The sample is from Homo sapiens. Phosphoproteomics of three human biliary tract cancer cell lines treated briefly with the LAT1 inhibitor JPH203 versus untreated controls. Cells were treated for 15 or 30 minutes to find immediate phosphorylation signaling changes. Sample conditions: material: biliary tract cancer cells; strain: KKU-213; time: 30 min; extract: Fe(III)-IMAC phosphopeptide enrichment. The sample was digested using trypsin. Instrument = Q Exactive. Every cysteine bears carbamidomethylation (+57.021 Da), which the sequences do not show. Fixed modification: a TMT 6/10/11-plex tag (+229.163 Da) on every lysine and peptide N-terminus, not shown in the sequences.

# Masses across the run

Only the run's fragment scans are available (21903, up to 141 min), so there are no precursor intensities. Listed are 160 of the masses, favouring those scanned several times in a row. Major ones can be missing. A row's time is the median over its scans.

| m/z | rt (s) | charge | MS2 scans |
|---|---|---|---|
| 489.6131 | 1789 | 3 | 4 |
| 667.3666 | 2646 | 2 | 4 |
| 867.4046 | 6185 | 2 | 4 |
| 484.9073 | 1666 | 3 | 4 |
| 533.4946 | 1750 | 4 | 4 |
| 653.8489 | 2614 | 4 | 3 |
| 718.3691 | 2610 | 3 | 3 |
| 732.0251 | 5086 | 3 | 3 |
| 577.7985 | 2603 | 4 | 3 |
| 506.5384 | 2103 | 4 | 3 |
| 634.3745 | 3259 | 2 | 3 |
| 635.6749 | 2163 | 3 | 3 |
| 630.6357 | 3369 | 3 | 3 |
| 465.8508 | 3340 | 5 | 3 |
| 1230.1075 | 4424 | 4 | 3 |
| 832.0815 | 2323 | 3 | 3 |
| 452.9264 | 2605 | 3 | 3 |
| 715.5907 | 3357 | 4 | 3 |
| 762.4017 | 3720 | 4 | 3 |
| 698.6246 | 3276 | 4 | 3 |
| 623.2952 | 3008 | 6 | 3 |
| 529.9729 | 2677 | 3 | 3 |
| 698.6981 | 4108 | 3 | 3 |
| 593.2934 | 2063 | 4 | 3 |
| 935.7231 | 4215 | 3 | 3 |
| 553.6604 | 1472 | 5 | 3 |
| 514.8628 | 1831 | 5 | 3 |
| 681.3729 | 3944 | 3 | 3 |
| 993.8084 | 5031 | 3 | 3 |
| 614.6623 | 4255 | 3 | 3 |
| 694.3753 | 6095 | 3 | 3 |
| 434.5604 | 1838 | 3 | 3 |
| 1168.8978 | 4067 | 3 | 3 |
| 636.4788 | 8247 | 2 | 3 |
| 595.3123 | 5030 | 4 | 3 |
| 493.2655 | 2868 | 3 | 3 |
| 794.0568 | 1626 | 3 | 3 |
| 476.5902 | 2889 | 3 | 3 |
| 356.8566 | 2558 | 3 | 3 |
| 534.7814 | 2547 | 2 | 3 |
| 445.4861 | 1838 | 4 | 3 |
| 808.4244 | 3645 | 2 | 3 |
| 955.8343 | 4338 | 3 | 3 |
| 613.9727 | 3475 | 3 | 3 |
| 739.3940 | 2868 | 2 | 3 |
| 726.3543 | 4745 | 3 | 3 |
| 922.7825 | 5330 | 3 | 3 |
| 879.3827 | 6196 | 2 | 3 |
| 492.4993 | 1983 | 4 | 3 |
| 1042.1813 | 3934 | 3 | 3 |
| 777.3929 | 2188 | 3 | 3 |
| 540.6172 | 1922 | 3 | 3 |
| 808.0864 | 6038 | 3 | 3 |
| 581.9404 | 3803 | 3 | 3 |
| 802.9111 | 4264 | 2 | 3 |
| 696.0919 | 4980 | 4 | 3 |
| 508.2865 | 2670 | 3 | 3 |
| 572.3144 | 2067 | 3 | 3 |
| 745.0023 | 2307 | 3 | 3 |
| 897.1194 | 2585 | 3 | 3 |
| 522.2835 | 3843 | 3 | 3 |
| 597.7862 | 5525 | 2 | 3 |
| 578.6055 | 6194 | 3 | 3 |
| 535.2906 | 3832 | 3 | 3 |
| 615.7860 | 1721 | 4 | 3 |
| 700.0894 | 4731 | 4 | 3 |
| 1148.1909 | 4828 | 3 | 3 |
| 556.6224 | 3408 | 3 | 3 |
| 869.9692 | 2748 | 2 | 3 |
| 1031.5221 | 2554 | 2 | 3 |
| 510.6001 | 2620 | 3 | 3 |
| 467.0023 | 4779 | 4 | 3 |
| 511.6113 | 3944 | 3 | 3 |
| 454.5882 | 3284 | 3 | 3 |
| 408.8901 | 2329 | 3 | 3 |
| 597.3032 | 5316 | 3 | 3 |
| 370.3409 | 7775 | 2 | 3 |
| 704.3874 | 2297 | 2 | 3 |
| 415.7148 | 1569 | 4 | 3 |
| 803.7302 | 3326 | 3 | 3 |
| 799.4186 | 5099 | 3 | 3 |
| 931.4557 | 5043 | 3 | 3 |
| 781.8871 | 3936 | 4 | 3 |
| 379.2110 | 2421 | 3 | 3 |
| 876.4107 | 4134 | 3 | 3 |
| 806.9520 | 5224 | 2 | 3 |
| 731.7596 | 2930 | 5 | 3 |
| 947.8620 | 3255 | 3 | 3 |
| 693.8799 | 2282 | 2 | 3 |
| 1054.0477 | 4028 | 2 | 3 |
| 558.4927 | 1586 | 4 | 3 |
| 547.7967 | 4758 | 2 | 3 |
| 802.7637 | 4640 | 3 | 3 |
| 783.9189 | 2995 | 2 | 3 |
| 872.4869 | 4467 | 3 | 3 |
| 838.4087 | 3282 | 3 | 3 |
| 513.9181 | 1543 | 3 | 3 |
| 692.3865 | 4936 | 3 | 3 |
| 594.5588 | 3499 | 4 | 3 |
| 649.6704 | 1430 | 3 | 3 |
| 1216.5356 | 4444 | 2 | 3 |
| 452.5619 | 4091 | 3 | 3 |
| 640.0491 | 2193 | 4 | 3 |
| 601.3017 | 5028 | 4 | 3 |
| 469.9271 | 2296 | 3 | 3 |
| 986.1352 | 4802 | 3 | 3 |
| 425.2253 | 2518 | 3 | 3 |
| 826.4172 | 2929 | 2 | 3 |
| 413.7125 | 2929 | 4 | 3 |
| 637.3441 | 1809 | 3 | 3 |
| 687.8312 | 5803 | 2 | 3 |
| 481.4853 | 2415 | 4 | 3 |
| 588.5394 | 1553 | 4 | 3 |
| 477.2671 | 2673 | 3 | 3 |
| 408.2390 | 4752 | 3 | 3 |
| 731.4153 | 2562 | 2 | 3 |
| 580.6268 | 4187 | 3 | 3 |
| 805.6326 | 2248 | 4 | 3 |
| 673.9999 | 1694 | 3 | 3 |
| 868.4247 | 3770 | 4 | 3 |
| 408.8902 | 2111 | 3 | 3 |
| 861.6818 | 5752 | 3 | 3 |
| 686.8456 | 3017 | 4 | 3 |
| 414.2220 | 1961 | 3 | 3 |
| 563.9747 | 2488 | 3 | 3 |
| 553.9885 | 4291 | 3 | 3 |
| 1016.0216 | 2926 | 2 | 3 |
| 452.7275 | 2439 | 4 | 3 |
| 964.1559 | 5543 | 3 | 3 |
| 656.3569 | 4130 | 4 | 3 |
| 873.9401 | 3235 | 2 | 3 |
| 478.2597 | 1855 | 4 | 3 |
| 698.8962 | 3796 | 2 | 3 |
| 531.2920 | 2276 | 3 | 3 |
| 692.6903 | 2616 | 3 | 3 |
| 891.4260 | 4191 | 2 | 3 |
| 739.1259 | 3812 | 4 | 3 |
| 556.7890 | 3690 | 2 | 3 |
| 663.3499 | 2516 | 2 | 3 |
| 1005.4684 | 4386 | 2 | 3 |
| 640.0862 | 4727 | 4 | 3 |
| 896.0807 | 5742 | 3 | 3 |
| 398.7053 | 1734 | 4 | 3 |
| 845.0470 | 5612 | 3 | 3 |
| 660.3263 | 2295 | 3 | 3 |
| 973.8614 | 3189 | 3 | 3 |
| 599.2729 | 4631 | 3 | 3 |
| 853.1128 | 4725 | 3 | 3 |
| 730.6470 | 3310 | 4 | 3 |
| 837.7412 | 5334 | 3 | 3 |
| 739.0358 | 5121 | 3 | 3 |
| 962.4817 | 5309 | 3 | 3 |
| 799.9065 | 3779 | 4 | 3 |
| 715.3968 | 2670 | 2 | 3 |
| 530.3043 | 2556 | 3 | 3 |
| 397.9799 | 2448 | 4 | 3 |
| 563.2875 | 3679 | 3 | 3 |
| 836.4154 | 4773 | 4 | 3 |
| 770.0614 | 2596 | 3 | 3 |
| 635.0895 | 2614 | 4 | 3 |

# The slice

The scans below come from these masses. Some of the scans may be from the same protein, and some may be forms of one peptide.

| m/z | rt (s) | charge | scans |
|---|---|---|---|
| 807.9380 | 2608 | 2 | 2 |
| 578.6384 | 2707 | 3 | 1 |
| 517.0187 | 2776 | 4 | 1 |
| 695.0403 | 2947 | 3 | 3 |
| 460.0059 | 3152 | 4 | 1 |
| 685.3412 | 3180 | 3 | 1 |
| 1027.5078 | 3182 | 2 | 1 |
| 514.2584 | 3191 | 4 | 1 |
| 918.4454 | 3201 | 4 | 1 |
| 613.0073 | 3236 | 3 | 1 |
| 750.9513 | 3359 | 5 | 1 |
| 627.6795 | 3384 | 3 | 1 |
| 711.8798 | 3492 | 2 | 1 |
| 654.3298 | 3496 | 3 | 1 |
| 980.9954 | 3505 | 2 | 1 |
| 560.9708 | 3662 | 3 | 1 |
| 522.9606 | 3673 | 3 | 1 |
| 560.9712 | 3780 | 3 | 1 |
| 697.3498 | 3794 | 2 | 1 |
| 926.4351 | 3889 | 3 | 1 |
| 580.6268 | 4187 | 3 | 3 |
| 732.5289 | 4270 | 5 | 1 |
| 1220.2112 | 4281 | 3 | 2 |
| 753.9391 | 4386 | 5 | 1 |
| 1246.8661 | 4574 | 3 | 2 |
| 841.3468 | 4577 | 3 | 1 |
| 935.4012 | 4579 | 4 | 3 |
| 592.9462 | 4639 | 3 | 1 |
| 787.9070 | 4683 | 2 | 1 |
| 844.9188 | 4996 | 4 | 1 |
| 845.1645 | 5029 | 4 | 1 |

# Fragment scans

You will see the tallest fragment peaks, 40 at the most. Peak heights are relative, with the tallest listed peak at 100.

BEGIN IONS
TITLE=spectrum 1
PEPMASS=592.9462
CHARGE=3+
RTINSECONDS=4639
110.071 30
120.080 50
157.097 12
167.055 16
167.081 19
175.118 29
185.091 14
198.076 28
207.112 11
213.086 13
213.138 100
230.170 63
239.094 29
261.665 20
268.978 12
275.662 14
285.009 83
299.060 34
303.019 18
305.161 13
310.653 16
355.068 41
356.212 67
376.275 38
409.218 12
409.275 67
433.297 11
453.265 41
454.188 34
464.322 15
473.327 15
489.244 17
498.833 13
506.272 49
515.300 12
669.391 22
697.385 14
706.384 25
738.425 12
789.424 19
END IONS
Peptide: GS[+79.9663]PPFEM[+15.9949]LSPSFR
Reliability: very high, 99%
Runners-up: none
Explained peaks:
120.080 F immonium
175.118 y1
230.170 cleaved tag
305.161 y2-NH3
356.212 b2-H3PO4
409.218 y3
453.265 b3-H3PO4
454.188 b2
489.244 y4-NH3
506.272 y4
697.385 b5-H3PO4
706.384 y6
789.424 y7-CH4SO

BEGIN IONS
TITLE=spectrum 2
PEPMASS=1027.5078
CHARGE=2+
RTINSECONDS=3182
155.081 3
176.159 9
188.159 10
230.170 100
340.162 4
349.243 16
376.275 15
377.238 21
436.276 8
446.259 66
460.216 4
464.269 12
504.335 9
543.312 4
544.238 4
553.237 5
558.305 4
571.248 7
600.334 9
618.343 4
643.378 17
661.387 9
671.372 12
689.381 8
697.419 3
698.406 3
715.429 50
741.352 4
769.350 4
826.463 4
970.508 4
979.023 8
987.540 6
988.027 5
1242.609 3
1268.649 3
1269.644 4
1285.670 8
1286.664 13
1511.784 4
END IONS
Peptide: FS[+79.9663]PGAPGGSGSQPNQK
Reliability: very high, 99%
Runners-up: none
Explained peaks:
155.081 internal-PG
230.170 cleaved tag
340.162 internal-QPN
349.243 a1
376.275 y1
377.238 b1
446.259 b2-H3PO4
504.335 y2
543.312 b3-H3PO4
544.238 b2
600.334 b4-H3PO4
671.372 b5-H3PO4
697.419 y4-H2O
698.406 y4-NH3
715.429 y4
741.352 a5
769.350 b5
826.463 y5-NH3
970.508 y7-NH3
987.540 y7
1268.649 y11-NH3
1269.644 y11-NH3 13C
1285.670 y11

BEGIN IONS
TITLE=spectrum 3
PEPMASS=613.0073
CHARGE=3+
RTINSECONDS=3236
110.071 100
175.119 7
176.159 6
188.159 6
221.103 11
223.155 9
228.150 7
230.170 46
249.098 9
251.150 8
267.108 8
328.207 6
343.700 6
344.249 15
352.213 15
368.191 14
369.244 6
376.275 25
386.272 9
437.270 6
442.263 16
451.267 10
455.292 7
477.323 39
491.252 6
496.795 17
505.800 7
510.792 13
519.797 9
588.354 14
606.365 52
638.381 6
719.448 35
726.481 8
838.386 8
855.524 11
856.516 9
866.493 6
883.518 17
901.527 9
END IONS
Peptide: RS[+79.9663]LSVEHLETK
Reliability: high, 90%
Runners-up: RSLS[+79.9663]VEHLETK (very low, 10%)
Explained peaks (first sequence):
110.071 H immonium
223.155 internal-HL-CO
228.150 b2-H3PO4^2+
230.170 cleaved tag
249.098 internal-EH-H2O
251.150 internal-HL
267.108 internal-EH
328.207 b4-H3PO4^2+
368.191 b4-H2O^2+
376.275 y1
386.272 b1
442.263 b6-H3PO4^2+
455.292 b2-H3PO4
477.323 y2
491.252 b6^2+
510.792 b7-H3PO4^2+
588.354 y3-H2O
606.365 y3
719.448 y4
856.516 y5
883.518 b6-H3PO4

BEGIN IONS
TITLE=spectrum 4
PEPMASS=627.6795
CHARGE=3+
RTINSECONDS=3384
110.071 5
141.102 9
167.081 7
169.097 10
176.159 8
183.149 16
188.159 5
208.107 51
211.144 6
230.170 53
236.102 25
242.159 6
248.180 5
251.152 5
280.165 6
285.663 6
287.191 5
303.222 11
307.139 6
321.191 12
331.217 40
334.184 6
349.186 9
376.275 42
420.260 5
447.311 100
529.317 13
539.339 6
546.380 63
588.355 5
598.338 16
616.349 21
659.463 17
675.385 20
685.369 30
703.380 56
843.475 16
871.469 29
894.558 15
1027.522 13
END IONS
Peptide: TPTSSPASS[+79.9663]PLVAK
Reliability: moderate, 75%
Runners-up: TPTSSPAS[+79.9663]SPLVAK (very low, 15%)
Explained peaks (first sequence):
141.102 internal-PA-CO
169.097 internal-PA
183.149 internal-PL-CO
211.144 internal-PL
230.170 cleaved tag
303.222 a1
331.217 b1
376.275 y1
447.311 y2
529.317 b3
546.380 y3
588.355 a4
598.338 b4-H2O
616.349 b4
659.463 y4
675.385 a5
685.369 b5-H2O
703.380 b5
843.475 a7
871.469 b7
1027.522 b9-H3PO4

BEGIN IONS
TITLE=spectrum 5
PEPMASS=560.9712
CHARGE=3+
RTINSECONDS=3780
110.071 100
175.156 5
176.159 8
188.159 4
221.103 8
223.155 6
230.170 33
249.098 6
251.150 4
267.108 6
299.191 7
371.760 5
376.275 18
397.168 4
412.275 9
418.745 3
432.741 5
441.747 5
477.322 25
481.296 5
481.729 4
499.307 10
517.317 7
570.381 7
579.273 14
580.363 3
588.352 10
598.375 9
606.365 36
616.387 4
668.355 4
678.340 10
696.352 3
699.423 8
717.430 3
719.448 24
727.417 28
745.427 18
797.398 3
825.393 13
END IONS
Against scan 3, this peptide measures about 156.11 Da lighter. Recurring here: that scan's y1, y2, y3 and y4.
Peptide: S[+79.9663]LSVEHLETK
Reliability: very high, 99%
Runners-up: none
Explained peaks:
110.071 H immonium
223.155 internal-HL-CO
230.170 cleaved tag
249.098 internal-EH-H2O
251.150 internal-HL
267.108 internal-EH
376.275 y1
397.168 b1
412.275 b2-H3PO4
432.741 b6-H3PO4^2+
477.322 y2
481.729 b6^2+
499.307 b3-H3PO4
579.273 b3-H2O
588.352 y3-H2O
598.375 b4-H3PO4
606.365 y3
668.355 a4
678.340 b4-H2O
696.352 b4
719.448 y4
727.417 b5-H3PO4
797.398 a5
825.393 b5

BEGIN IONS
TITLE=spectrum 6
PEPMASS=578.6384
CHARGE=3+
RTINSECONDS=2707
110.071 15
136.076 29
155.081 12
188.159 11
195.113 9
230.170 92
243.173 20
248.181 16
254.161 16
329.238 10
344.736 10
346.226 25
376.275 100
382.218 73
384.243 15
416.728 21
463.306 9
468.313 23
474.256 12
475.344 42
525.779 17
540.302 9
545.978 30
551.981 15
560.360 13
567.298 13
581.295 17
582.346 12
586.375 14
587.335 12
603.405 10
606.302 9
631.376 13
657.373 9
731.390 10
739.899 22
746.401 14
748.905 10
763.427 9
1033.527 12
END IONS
Peptide: VRYDS[+79.9663]SNQVK
Reliability: high, 95%
Runners-up: none
Explained peaks:
136.076 Y immonium
230.170 cleaved tag
243.173 b2^2+
329.238 b1
376.275 y1
382.218 b4^2+
416.728 b5-H3PO4^2+
468.313 b2-NH3
475.344 y2
545.978 parent-H3PO4^3+
581.295 b8-H3PO4^2+
586.375 y3-NH3
603.405 y3
631.376 b3-NH3
746.401 b4-NH3
763.427 b4
1033.527 b7-H3PO4

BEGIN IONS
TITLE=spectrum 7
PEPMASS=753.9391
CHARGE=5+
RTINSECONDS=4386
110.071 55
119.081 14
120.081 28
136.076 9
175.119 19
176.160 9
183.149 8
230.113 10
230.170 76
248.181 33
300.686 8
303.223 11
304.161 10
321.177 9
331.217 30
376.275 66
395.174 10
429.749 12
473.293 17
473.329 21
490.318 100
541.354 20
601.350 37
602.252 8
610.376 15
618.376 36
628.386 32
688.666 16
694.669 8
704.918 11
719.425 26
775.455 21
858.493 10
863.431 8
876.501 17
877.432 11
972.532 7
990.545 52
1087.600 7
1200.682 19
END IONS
Peptide: TPLSFTNPLHS[+79.9663]DDSDSDERNS[+79.9663]DGAVTQNK
Reliability: very low, 15%
Runners-up: TPLSFTNPLHS[+79.9663]DDSDS[+79.9663]DERNSDGAVTQNK (very low, 15%); TPLSFTNPLHSDDS[+79.9663]DSDERNS[+79.9663]DGAVTQNK (very low, 15%); TPLSFTNPLHS[+79.9663]DDS[+79.9663]DSDERNSDGAVTQNK (very low, 15%); something else (low, 40%)
Explained peaks (first sequence):
110.071 H immonium
120.081 F immonium
230.113 internal-TQ
230.170 cleaved tag
303.223 a1
331.217 b1
376.275 y1
473.293 y2-NH3
490.318 y2
541.354 b3
601.350 y3-NH3
610.376 b4-H2O
618.376 y3
628.386 b4
719.425 y4
775.455 b5
858.493 b6-H2O
876.501 b6
972.532 b7-H2O
990.545 b7
1087.600 b8
1200.682 b9

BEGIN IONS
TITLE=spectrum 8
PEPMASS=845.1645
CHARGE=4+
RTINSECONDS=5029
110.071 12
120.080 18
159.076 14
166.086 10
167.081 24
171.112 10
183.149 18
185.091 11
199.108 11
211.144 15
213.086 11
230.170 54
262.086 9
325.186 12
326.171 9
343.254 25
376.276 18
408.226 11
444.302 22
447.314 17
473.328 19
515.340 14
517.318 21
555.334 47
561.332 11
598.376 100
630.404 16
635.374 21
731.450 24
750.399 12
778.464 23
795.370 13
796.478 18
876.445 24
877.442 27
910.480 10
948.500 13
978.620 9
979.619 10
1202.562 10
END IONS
Peptide: no reliable match

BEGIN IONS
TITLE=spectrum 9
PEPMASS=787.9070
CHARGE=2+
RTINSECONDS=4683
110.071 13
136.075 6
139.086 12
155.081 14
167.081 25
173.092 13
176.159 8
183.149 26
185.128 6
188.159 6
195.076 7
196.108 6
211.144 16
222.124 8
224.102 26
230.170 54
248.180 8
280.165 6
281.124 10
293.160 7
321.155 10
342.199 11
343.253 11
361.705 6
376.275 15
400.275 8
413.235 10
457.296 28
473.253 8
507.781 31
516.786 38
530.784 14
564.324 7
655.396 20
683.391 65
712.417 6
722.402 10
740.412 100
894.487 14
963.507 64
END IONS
Peptide: LGGPEGPGS[+79.9663]PLLAT
Reliability: very high, 99%
Runners-up: none
Explained peaks:
155.081 internal-GP
173.092 y2-H2O
183.149 internal-PL-CO
185.128 internal-LA
211.144 internal-PL
230.170 cleaved tag
343.253 b1
400.275 b2
457.296 b3
655.396 a5
683.391 b5
712.417 a6
722.402 b6-H2O
740.412 b6
894.487 b8
963.507 b9-H3PO4

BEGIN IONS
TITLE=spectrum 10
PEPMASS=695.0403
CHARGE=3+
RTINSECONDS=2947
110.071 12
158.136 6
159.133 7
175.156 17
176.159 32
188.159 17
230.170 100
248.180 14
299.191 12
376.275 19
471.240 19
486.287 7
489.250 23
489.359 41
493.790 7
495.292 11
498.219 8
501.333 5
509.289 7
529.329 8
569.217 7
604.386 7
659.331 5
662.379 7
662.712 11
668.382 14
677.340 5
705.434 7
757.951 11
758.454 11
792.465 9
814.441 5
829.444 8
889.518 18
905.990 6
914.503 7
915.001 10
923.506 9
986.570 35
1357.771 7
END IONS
Peptide: no confident match

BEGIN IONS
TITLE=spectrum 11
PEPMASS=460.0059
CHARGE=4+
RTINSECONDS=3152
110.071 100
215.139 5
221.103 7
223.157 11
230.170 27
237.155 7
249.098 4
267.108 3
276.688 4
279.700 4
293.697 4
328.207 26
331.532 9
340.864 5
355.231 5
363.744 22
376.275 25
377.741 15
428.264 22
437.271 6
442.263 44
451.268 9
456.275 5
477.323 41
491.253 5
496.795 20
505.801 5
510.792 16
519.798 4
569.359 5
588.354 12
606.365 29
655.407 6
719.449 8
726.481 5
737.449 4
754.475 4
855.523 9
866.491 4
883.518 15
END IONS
Same neutral mass as scan 3, in a different charge state. A modification may sit on another residue here, which would move the fragments between the two sites. Recurring here: scan 3's b6^2+, y1, y2, y3 and y4.
Peptide: RSLS[+79.9663]VEHLETK
Reliability: very high, 99%
Runners-up: none
Explained peaks:
110.071 H immonium
230.170 cleaved tag
237.155 b2^2+
249.098 internal-EH-H2O
267.108 internal-EH
293.697 b3^2+
328.207 b4-H3PO4^2+
376.275 y1
377.741 b5-H3PO4^2+
442.263 b6-H3PO4^2+
456.275 b2-NH3
477.323 y2
491.253 b6^2+
510.792 b7-H3PO4^2+
569.359 b3-NH3
588.354 y3-H2O
606.365 y3
655.407 b4-H3PO4
719.449 y4
754.475 b5-H3PO4
883.518 b6-H3PO4

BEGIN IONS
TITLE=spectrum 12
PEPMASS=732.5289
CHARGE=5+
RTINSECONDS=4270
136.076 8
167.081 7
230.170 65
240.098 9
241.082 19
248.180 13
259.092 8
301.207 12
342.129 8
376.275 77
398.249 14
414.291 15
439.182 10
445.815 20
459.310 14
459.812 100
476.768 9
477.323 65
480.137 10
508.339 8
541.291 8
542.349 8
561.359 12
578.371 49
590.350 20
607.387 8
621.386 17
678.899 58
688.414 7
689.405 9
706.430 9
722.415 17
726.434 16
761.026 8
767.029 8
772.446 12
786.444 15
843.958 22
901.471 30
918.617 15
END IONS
Peptide: ALFKPPEDSQDDES[+79.9663]DS[+79.9663]DAEEEQTTK
Reliability: very high, 99%
Runners-up: none
Explained peaks:
230.170 cleaved tag
241.082 internal-EE-H2O
259.092 internal-EE
301.207 b1
342.129 internal-PED
376.275 y1
414.291 b2
439.182 internal-PPED
459.310 y2-H2O
459.812 b4^2+
477.323 y2
508.339 b5^2+
561.359 b3
578.371 y3
621.386 b7^2+
678.899 b8^2+
688.414 y4-H2O
689.405 y4-NH3
706.430 y4
722.415 b9^2+
786.444 b10^2+
843.958 b11^2+
901.471 b12^2+
918.617 b4

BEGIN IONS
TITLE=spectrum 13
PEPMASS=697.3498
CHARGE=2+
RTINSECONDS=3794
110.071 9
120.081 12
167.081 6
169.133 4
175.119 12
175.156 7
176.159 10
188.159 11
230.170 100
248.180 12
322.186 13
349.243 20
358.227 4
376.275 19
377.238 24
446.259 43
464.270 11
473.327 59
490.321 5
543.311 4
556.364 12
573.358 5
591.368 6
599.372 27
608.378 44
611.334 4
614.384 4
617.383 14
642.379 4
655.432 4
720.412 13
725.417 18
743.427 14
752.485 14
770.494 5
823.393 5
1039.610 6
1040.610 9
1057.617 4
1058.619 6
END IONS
Peptide: FS[+79.9663]PVT[+79.9663]PK
Reliability: very high, 99%
Runners-up: none
Explained peaks:
120.081 F immonium
230.170 cleaved tag
349.243 a1
376.275 y1
377.238 b1
446.259 b2-H3PO4
473.327 y2
543.311 b3-H3PO4
556.364 y3-H3PO4
642.379 b4-H3PO4
655.432 y4-H3PO4
752.485 y5-H3PO4
823.393 b5-H3PO4

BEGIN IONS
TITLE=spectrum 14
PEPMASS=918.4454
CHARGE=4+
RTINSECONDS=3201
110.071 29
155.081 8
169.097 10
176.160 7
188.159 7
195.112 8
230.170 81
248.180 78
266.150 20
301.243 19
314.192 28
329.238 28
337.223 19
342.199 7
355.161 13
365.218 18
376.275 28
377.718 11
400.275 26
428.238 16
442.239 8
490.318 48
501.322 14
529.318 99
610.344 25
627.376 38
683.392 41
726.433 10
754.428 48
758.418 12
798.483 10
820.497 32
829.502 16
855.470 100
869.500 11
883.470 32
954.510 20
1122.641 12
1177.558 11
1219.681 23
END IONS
Peptide: ARVAEPGAEATS[+79.9663]STGEESGSEHPPAVPMHNK as its M+2 isotope
Reliability: very low, 10%
Runners-up: ARVAEPGAEATSSTGEES[+79.9663]GSEHPPAVPMHNK as its M+2 isotope (very low, 10%); ARVAEPGAEATSS[+79.9663]TGEESGSEHPPAVPMHNK as its M+2 isotope (very low, 10%); ARVAEPGAEATSSTGEESGS[+79.9663]EHPPAVPMHNK as its M+2 isotope (very low, 10%); something else (low, 60%)
Explained peaks (first sequence):
110.071 H immonium
230.170 cleaved tag
266.150 internal-PPA
314.192 y3^2+
355.161 internal-AEPG
365.218 internal-PPAV
376.275 y1
428.238 y5^2+
490.318 y2
610.344 y9^2+
627.376 y3
758.418 y4
855.470 y5
1219.681 y9

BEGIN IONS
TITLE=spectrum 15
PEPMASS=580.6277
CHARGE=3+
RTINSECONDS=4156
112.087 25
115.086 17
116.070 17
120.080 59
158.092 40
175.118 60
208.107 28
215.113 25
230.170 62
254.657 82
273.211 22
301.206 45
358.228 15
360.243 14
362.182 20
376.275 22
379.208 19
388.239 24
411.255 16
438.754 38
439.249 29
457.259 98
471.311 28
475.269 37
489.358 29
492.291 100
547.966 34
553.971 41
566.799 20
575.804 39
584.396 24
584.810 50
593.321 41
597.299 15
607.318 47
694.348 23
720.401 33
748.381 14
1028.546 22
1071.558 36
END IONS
Peptide: ASS[+79.9663]PPDRIDIFGR
Reliability: very high, 99%
Runners-up: none
Explained peaks:
112.087 R-NH3 immonium
120.080 F immonium
158.092 y1-NH3
175.118 y1
215.113 y2-NH3
230.170 cleaved tag
273.211 a1
301.206 b1
360.243 a2
362.182 y3-NH3
379.208 y3
388.239 b2
438.754 y7^2+
457.259 b3-H3PO4
475.269 y4-NH3
492.291 y4
547.966 parent-H3PO4^3+
575.804 b9-H3PO4^2+
584.810 y10-NH3^2+
593.321 y10^2+
597.299 internal-PDRID
607.318 y5
694.348 internal-PPDRID
720.401 y6
1071.558 y9-NH3

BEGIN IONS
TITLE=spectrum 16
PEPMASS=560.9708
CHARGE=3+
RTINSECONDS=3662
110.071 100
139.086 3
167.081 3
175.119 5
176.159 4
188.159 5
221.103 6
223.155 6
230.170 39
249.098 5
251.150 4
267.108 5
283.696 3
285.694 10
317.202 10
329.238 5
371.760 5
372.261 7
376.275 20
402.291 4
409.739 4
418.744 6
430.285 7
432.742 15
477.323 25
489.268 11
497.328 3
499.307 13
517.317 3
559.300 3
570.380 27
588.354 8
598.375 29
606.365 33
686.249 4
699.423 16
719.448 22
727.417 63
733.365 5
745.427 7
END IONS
Same precursor as scan 5, but 2 min earlier. A modification may sit on another residue here, which would move the fragments between the two sites. Recurring here: scan 5's y1, y2, y3 and y4.
Peptide: SLS[+79.9663]VEHLETK
Reliability: very high, 99%
Runners-up: none
Explained peaks:
110.071 H immonium
223.155 internal-HL-CO
230.170 cleaved tag
249.098 internal-EH-H2O
251.150 internal-HL
267.108 internal-EH
317.202 b1
376.275 y1
402.291 a2
430.285 b2
432.742 b6-H3PO4^2+
477.323 y2
499.307 b3-H3PO4
588.354 y3-H2O
598.375 b4-H3PO4
606.365 y3
719.448 y4
727.417 b5-H3PO4

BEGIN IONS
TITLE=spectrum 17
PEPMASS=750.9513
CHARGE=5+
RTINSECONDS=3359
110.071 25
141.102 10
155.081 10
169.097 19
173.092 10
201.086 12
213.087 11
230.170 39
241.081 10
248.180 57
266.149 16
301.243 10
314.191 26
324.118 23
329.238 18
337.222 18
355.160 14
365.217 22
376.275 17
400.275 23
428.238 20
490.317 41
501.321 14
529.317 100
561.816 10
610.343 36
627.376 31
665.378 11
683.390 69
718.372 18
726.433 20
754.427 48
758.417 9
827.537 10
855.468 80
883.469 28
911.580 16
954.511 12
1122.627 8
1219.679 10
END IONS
Peptide: no confident match

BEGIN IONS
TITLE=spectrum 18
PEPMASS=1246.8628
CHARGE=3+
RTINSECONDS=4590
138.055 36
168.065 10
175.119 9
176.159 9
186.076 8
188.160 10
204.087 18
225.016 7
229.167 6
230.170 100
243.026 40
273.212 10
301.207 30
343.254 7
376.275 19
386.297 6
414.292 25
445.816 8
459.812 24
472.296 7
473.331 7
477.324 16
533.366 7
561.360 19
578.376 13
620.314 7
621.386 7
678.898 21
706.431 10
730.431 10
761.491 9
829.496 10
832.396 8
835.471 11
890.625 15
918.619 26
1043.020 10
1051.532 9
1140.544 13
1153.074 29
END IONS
Compared with scan 12, this peptide measures about 79.96 Da heavier. Shared peaks include scan 12's b4, b4^2+, b7^2+, b8^2+, y1, y2, y3 and y4.
Peptide: ALFKPPEDS[+79.9663]QDDES[+79.9663]DS[+79.9663]DAEEEQTTK
Reliability: moderate, 70%
Runners-up: something else (very low, 30%)
Explained peaks:
230.170 cleaved tag
273.212 a1
301.207 b1
376.275 y1
386.297 a2
414.292 b2
459.812 b4^2+
477.324 y2
533.366 a3
561.360 b3
578.376 y3
621.386 b7^2+
678.898 b8^2+
706.431 y4
835.471 y5
890.625 a4
918.619 b4

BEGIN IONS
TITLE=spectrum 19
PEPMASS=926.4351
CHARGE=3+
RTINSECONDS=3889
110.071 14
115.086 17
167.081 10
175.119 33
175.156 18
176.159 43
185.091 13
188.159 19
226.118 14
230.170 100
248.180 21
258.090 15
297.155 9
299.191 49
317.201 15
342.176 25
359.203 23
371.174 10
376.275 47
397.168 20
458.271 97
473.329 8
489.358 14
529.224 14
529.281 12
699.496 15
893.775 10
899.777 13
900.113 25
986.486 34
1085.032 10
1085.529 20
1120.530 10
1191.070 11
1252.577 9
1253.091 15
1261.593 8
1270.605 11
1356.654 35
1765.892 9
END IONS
Peptide: S[+79.9663]PDSCRPQALPCLPSTQDVPSR
Reliability: high, 85%
Runners-up: SPDS[+79.9663]CRPQALPCLPSTQDVPSR (very low, 5%)
Explained peaks (first sequence):
175.119 y1
230.170 cleaved tag
297.155 internal-PQA
342.176 y3-NH3
359.203 y3
371.174 internal-LPC
397.168 b1
458.271 y4
529.224 internal-PSTQD
893.775 parent-H3PO4^3+
986.486 y9
1085.032 y19^2+
1085.529 y19^2+ 13C
1191.070 y21^2+
1356.654 y12
1765.892 y16

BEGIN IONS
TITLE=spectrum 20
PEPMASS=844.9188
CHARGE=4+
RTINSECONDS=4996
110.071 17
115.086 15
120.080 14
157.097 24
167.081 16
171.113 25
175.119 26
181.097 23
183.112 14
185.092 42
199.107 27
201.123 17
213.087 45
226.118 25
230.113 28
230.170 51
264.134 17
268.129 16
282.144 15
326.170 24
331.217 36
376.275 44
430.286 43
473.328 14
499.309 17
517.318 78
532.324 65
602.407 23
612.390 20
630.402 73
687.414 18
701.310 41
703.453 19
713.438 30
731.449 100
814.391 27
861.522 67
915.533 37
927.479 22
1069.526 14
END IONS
Peptide: TVSLTPSPTTQVETPDLVDHDNTS[+79.9663]PLFR
Reliability: very low, 35%
Runners-up: TVSLTPSPTTQVET[+79.9663]PDLVDHDNTSPLFR (very low, 30%); TVSLTPSPTTQVETPDLVDHDNT[+79.9663]SPLFR (very low, 10%); TVSLTPSPTT[+79.9663]QVETPDLVDHDNTSPLFR (very low, 5%); something else (very low, 20%)
Explained peaks (first sequence):
110.071 H immonium
120.080 F immonium
157.097 internal-PS-CO
167.081 internal-PS-H2O
171.113 internal-TP-CO
175.119 y1
181.097 internal-TP-H2O
183.112 internal-SL-H2O
185.092 internal-PS
199.107 internal-TP
201.123 internal-SL
213.087 internal-PD
230.113 internal-TQ
230.170 cleaved tag
264.134 internal-PSP-H2O
282.144 internal-PSP
326.170 internal-PDL
331.217 b1
430.286 b2
499.309 b3-H2O
517.318 b3
532.324 y4
602.407 a4
612.390 b4-H2O
630.402 b4
703.453 a5
713.438 b5-H2O
731.449 b5
915.533 b7

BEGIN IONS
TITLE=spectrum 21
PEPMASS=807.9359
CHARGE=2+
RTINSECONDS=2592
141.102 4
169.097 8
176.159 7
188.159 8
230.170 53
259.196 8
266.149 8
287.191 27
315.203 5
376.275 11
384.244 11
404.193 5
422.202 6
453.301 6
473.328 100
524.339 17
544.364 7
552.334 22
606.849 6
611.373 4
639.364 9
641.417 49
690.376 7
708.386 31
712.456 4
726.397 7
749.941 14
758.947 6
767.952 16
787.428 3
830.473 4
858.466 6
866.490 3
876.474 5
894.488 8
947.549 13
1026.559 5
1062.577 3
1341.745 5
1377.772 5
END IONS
Peptide: GPPASS[+79.9663]PAPAPK
Reliability: very high, 98%
Runners-up: none
Explained peaks:
141.102 internal-PA-CO
169.097 internal-PA
230.170 cleaved tag
259.196 a1
266.149 internal-PPA
287.191 b1
376.275 y1
384.244 b2
453.301 a3
473.328 y2
524.339 a4
544.364 y3
552.334 b4
611.373 a5
639.364 b5
641.417 y4
708.386 b6-H3PO4
712.456 y5
758.947 parent-H3PO4^2+
876.474 b8-H3PO4

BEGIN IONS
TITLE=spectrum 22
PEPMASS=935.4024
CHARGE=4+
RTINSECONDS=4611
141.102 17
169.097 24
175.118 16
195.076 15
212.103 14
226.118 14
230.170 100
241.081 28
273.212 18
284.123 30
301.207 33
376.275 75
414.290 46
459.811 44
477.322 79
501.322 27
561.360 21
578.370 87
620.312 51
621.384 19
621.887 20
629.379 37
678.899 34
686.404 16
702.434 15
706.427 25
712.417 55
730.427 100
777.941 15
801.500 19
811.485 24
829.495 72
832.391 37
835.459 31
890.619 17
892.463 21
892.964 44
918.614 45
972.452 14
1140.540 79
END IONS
Compared with scan 12, this peptide measures about 79.97 Da heavier. The peaks in common include that scan's b4, b4^2+, b7^2+, b8^2+, y1, y2, y3 and y4.
Peptide: ALFKPPEDS[+79.9663]QDDES[+79.9663]DS[+79.9663]DAEEEQTTK
Reliability: high, 90%
Runners-up: none
Explained peaks:
230.170 cleaved tag
273.212 a1
301.207 b1
376.275 y1
414.290 b2
459.811 b4^2+
477.322 y2
561.360 b3
578.370 y3
621.384 b7^2+
621.887 b7^2+ 13C
678.899 b8^2+
706.427 y4
890.619 a4
892.463 b12-H3PO4^2+
918.614 b4

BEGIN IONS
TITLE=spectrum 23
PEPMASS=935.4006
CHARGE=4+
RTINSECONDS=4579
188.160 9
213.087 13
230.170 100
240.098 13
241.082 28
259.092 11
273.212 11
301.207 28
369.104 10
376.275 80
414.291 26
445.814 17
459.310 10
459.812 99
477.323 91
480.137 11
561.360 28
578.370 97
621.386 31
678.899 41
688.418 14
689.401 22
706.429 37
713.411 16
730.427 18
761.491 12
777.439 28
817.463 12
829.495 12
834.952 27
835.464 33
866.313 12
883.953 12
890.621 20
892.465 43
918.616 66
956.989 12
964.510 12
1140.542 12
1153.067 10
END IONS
Same precursor as scan 22. Recurring here: scan 22's b4, b4^2+, b7^2+, b8^2+, y1, y2, y3 and y4.
Peptide: ALFKPPEDS[+79.9663]QDDES[+79.9663]DS[+79.9663]DAEEEQTTK
Reliability: very high, 98%
Runners-up: none
Explained peaks:
230.170 cleaved tag
241.082 internal-EE-H2O
259.092 internal-EE
273.212 a1
301.207 b1
376.275 y1
414.291 b2
459.310 y2-H2O
459.812 b4^2+
477.323 y2
561.360 b3
578.370 y3
621.386 b7^2+
678.899 b8^2+
688.418 y4-H2O
689.401 y4-NH3
706.429 y4
713.411 b9-H3PO4^2+
777.439 b10-H3PO4^2+
817.463 y5-H2O
834.952 b11-H3PO4^2+
835.464 y5
890.621 a4
892.465 b12-H3PO4^2+
918.616 b4
956.989 b13-H3PO4^2+
964.510 y6

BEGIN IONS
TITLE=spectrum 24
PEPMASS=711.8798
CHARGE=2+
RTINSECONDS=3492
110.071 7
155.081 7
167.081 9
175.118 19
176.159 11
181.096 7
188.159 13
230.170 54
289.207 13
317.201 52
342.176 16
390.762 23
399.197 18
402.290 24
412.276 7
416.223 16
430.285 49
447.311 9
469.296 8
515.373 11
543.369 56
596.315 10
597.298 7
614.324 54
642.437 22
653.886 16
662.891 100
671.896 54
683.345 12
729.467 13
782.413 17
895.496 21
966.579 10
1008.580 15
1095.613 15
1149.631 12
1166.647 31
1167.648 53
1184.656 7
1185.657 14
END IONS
Peptide: SILVS[+79.9663]PTGPSR
Reliability: high, 95%
Runners-up: none
Explained peaks:
155.081 internal-GP
175.118 y1
230.170 cleaved tag
289.207 a1
317.201 b1
342.176 y3-NH3
399.197 y4-NH3
402.290 a2
412.276 b2-H2O
416.223 y4
430.285 b2
515.373 a3
543.369 b3
596.315 y6-H2O
597.298 y6-NH3
614.324 y6
642.437 b4
662.891 parent-H3PO4^2+
683.345 y7-H3PO4
782.413 y8-H3PO4
895.496 y9-H3PO4
966.579 b8-H3PO4
1008.580 y10-H3PO4

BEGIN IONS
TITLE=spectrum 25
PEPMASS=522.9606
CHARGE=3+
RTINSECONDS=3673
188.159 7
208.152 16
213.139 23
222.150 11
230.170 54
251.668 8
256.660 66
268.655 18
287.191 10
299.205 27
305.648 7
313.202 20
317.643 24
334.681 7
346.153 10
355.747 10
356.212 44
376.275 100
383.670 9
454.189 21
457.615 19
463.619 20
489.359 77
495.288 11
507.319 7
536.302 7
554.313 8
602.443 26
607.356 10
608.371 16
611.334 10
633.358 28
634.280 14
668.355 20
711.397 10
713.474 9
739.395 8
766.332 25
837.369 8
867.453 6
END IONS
Peptide: GS[+79.9663]PTGGAQLLK
Reliability: very high, 99%
Runners-up: none
Explained peaks:
230.170 cleaved tag
287.191 b1
356.212 b2-H3PO4
376.275 y1
454.189 b2
489.359 y2
554.313 b4-H3PO4
602.443 y3
611.334 b5-H3PO4
634.280 b4-H2O
668.355 b6-H3PO4
713.474 y4-NH3
739.395 b7-H3PO4
766.332 b6
837.369 b7
867.453 b8-H3PO4

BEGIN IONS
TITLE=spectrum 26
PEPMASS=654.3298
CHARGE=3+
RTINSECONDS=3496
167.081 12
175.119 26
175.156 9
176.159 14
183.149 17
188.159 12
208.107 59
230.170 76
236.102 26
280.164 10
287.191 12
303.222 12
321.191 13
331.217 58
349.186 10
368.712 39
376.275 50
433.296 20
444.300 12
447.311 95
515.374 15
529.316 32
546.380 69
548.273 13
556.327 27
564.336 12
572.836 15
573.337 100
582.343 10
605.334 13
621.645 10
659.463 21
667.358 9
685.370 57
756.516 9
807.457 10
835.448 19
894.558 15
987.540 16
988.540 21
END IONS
Peptide: TPTSS[+79.9663]PASS[+79.9663]PLVAK
Reliability: low, 60%
Runners-up: TPTSS[+79.9663]PAS[+79.9663]SPLVAK (very low, 15%); TPTS[+79.9663]SPASS[+79.9663]PLVAK (very low, 15%)
Explained peaks (first sequence):
230.170 cleaved tag
303.222 a1
331.217 b1
376.275 y1
447.311 y2
529.316 b3
546.380 y3
659.463 y4
685.370 b5-H3PO4
756.516 y5

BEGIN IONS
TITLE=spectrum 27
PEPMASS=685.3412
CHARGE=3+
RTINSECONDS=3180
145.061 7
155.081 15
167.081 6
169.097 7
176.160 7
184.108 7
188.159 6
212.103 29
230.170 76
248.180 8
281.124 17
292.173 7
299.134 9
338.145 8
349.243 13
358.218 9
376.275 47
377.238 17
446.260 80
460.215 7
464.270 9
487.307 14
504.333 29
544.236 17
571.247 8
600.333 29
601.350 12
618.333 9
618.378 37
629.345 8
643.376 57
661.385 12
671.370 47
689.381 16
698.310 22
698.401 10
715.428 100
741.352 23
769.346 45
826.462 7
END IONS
The same neutral mass as scan 2, at another charge and at about the same time. Shared peaks include scan 2's b1, b2, b5, y1, y2 and y4.
Peptide: FS[+79.9663]PGAPGGSGSQPNQK
Reliability: very high, 99%
Runners-up: none
Explained peaks:
145.061 internal-GS
155.081 internal-PG
169.097 internal-AP
184.108 internal-PN-CO
212.103 internal-PN
230.170 cleaved tag
299.134 internal-PGGS
349.243 a1
358.218 y4^2+
376.275 y1
377.238 b1
446.260 b2-H3PO4
487.307 y2-NH3
504.333 y2
544.236 b2
600.333 b4-H3PO4
601.350 y3-NH3
618.378 y3
671.370 b5-H3PO4
698.310 b4
698.401 y4-NH3
715.428 y4
741.352 a5
769.346 b5
826.462 y5-NH3

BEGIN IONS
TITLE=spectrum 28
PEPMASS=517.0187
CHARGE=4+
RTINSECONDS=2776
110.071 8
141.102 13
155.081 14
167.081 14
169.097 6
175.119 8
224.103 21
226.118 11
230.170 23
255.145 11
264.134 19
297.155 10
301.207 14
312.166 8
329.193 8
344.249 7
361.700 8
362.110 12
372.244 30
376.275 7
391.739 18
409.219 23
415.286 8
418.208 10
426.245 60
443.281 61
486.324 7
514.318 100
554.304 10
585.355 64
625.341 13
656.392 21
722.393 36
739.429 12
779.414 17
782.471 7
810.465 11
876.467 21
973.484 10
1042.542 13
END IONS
Peptide: AAAAAATAPPS[+79.9663]PGPAQPGPR
Reliability: high, 90%
Runners-up: AAAAAAT[+79.9663]APPSPGPAQPGPR (very low, 5%)
Explained peaks (first sequence):
141.102 internal-AP-CO
155.081 internal-PG
169.097 internal-AP
175.119 y1
226.118 internal-QP
230.170 cleaved tag
255.145 y2-NH3
297.155 internal-PAQ
301.207 b1
312.166 y3-NH3
329.193 y3
344.249 a2
361.700 y7^2+
362.110 internal-PPS[+79.9663]
372.244 b2
409.219 y4-NH3
415.286 a3
426.245 y4
443.281 b3
486.324 a4
514.318 b4
554.304 y5
585.355 b5
625.341 y6
656.392 b6
722.393 y7
739.429 b7-H2O
779.414 y8
810.465 b8-H2O
876.467 y9
1042.542 y11-H3PO4

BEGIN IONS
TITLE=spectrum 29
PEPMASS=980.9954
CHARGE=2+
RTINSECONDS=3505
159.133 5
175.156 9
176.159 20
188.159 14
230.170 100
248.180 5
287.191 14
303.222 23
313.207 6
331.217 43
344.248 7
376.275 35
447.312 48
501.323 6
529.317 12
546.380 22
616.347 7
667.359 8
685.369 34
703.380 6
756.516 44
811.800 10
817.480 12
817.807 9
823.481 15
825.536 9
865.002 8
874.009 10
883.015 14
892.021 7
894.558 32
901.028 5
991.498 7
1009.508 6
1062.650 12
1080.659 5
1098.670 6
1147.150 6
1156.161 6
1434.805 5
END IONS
Peptide: TPTSS[+79.9663]PASS[+79.9663]PLVAK
Reliability: moderate, 80%
Runners-up: TPTSSPAS[+79.9663]S[+79.9663]PLVAK (very low, 15%)
Explained peaks (first sequence):
230.170 cleaved tag
303.222 a1
331.217 b1
376.275 y1
447.312 y2
501.323 a3
529.317 b3
546.380 y3
616.347 b4
685.369 b5-H3PO4
756.516 y5
825.536 y6-H3PO4
1080.659 y9-H3PO4

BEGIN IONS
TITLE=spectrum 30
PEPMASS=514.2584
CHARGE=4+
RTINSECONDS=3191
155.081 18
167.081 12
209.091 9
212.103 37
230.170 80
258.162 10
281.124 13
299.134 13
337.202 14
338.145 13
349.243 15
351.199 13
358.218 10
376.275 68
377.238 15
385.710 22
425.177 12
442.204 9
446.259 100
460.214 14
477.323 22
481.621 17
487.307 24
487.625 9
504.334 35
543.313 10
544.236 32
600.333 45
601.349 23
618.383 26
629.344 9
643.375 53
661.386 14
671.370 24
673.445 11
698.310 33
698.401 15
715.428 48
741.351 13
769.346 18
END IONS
Same neutral mass as scan 27, at another charge and at about the same time. Shared peaks include scan 27's b1, b2, b4, b5, y1, y2, y4 and y4^2+.
Peptide: FS[+79.9663]PGAPGGSGSQPNQK
Reliability: very high, 99%
Runners-up: none
Explained peaks:
155.081 internal-PG
212.103 internal-PN
230.170 cleaved tag
299.134 internal-PGGS
349.243 a1
358.218 y4^2+
376.275 y1
377.238 b1
446.259 b2-H3PO4
487.307 y2-NH3
504.334 y2
543.313 b3-H3PO4
544.236 b2
600.333 b4-H3PO4
601.349 y3-NH3
671.370 b5-H3PO4
698.310 b4
698.401 y4-NH3
715.428 y4
741.351 a5
769.346 b5

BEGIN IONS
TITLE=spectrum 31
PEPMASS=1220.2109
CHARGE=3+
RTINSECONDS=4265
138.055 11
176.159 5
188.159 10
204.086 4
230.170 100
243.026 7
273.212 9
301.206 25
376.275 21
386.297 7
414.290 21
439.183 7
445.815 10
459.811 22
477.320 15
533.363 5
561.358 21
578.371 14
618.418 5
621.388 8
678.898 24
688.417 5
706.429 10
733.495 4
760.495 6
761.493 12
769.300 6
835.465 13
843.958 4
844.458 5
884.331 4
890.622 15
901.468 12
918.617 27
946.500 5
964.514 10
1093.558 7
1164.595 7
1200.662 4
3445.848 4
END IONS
Same neutral mass as scan 12, in a different charge state and at about the same time. Recurring here: scan 12's b7^2+, b8^2+, b11^2+, b12^2+, y1, y2, y3 and y4.
Peptide: ALFKPPEDSQDDES[+79.9663]DS[+79.9663]DAEEEQTTK
Reliability: very high, 98%
Runners-up: none
Explained peaks:
230.170 cleaved tag
273.212 a1
301.206 b1
376.275 y1
386.297 a2
414.290 b2
439.183 internal-PPED
459.811 b4^2+
477.320 y2
533.363 a3
561.358 b3
578.371 y3
618.418 internal-LFK
621.388 b7^2+
678.898 b8^2+
688.417 y4-H2O
706.429 y4
835.465 y5
843.958 b11^2+
844.458 b11^2+ 13C
890.622 a4
901.468 b12^2+
918.617 b4
946.500 y6-H2O
964.514 y6
1093.558 y7
1164.595 y8

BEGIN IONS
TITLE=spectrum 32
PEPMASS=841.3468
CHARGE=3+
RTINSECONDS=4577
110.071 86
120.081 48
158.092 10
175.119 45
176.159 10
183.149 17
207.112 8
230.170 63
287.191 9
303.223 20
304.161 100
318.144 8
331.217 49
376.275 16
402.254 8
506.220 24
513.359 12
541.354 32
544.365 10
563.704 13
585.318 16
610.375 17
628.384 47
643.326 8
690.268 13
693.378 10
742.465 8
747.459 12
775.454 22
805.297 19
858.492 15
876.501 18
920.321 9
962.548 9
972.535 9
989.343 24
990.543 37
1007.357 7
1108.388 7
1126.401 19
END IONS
Peptide: TPLSFTNPLHS[+79.9663]DDS[+79.9663]DSDER
Reliability: high, 95%
Runners-up: none
Explained peaks:
110.071 H immonium
120.081 F immonium
158.092 y1-NH3
175.119 y1
230.170 cleaved tag
303.223 a1
304.161 y2
331.217 b1
506.220 y4
513.359 a3
541.354 b3
610.375 b4-H2O
628.384 b4
690.268 y6-H3PO4
747.459 a5
775.454 b5
805.297 y7-H3PO4
858.492 b6-H2O
876.501 b6
920.321 y8-H3PO4
962.548 a7
972.535 b7-H2O
990.543 b7

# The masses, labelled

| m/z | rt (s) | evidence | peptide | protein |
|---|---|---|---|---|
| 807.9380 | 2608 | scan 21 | GPPASS[+79.9663]PAPAPK | ZYX |
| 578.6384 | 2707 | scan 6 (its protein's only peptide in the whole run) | VRYDS[+79.9663]SNQVK | MBD3 (rests on one peptide) |
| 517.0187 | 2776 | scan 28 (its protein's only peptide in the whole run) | AAAAAATAPPS[+79.9663]PGPAQPGPR (site uncertain) | SAMD1 (rests on one peptide) |
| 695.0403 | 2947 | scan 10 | no label | - |
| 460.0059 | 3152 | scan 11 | RSLS[+79.9663]VEHLETK | PTPN3 |
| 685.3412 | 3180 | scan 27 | FS[+79.9663]PGAPGGSGSQPNQK | ZYX |
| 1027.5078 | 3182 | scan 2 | FS[+79.9663]PGAPGGSGSQPNQK | ZYX |
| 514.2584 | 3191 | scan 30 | FS[+79.9663]PGAPGGSGSQPNQK | ZYX |
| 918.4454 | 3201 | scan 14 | ARVAEPGAEATS[+79.9663]STGEESGSEHPPAVPMHNK as its M+2 isotope (only a guess) | RRP1B, if the peptide is right |
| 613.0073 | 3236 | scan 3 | RS[+79.9663]LSVEHLETK (site uncertain) | PTPN3 |
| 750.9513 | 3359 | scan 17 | no label | - |
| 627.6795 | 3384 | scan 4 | TPTSSPASS[+79.9663]PLVAK (site uncertain) | RRP1B |
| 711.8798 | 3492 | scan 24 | SILVS[+79.9663]PTGPSR | RRP1B |
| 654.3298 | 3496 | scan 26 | TPTSS[+79.9663]PASS[+79.9663]PLVAK (site uncertain) | RRP1B |
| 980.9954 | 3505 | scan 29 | TPTSS[+79.9663]PASS[+79.9663]PLVAK (site uncertain) | RRP1B |
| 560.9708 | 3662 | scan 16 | SLS[+79.9663]VEHLETK | PTPN3 |
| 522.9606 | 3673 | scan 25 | GS[+79.9663]PTGGAQLLK | RRP1B |
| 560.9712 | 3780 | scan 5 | S[+79.9663]LSVEHLETK | PTPN3 |
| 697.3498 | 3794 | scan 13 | FS[+79.9663]PVT[+79.9663]PK | ZYX |
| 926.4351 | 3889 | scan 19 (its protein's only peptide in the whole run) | S[+79.9663]PDSCRPQALPCLPSTQDVPSR (site uncertain) | INVS (rests on one peptide) |
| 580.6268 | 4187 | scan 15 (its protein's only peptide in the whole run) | ASS[+79.9663]PPDRIDIFGR | ARGLU1 (rests on one peptide) |
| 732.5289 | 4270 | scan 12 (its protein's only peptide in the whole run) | ALFKPPEDSQDDES[+79.9663]DS[+79.9663]DAEEEQTTK | THOC5 (rests on one peptide) |
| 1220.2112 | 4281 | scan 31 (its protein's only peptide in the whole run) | ALFKPPEDSQDDES[+79.9663]DS[+79.9663]DAEEEQTTK | THOC5 (rests on one peptide) |
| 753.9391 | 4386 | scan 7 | TPLSFTNPLHS[+79.9663]DDSDSDERNS[+79.9663]DGAVTQNK (only a guess) | PTPN12, if the peptide is right |
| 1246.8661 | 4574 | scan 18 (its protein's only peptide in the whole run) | ALFKPPEDS[+79.9663]QDDES[+79.9663]DS[+79.9663]DAEEEQTTK (uncertain) | THOC5, if the peptide is right (rests on one peptide) |
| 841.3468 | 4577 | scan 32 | TPLSFTNPLHS[+79.9663]DDS[+79.9663]DSDER | PTPN12 |
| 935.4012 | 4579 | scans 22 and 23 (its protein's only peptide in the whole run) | ALFKPPEDS[+79.9663]QDDES[+79.9663]DS[+79.9663]DAEEEQTTK | THOC5 (rests on one peptide) |
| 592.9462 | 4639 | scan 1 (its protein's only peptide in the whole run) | GS[+79.9663]PPFEM[+15.9949]LSPSFR | RARG (rests on one peptide) |
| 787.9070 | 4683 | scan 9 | LGGPEGPGS[+79.9663]PLLAT | INO80B |
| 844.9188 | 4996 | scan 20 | TVSLTPSPTTQVETPDLVDHDNTS[+79.9663]PLFR (only a guess) | PTPN12, if the peptide is right |
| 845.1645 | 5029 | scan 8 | no label | - |

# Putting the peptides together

- Scans 2, 13, 21, 27 and 30: 3 peptides of Zyxin (ZYX, Q15942). These scans cover residues 254-272 and 280-295 of its 572 residues.
- Scans 3, 5, 11 and 16: 2 peptides of Tyrosine-protein phosphatase non-receptor type 3 (PTPN3, P26045). These scans cover residues 356-366 of its 913 residues.
- Scans 4, 24, 25, 26 and 29: 3 peptides of Ribosomal RNA processing protein 1 homolog B (RRP1B, Q14684). These scans cover residues 512-522, 702-712 and 728-741 of its 758 residues. Scan 14 may belong here too.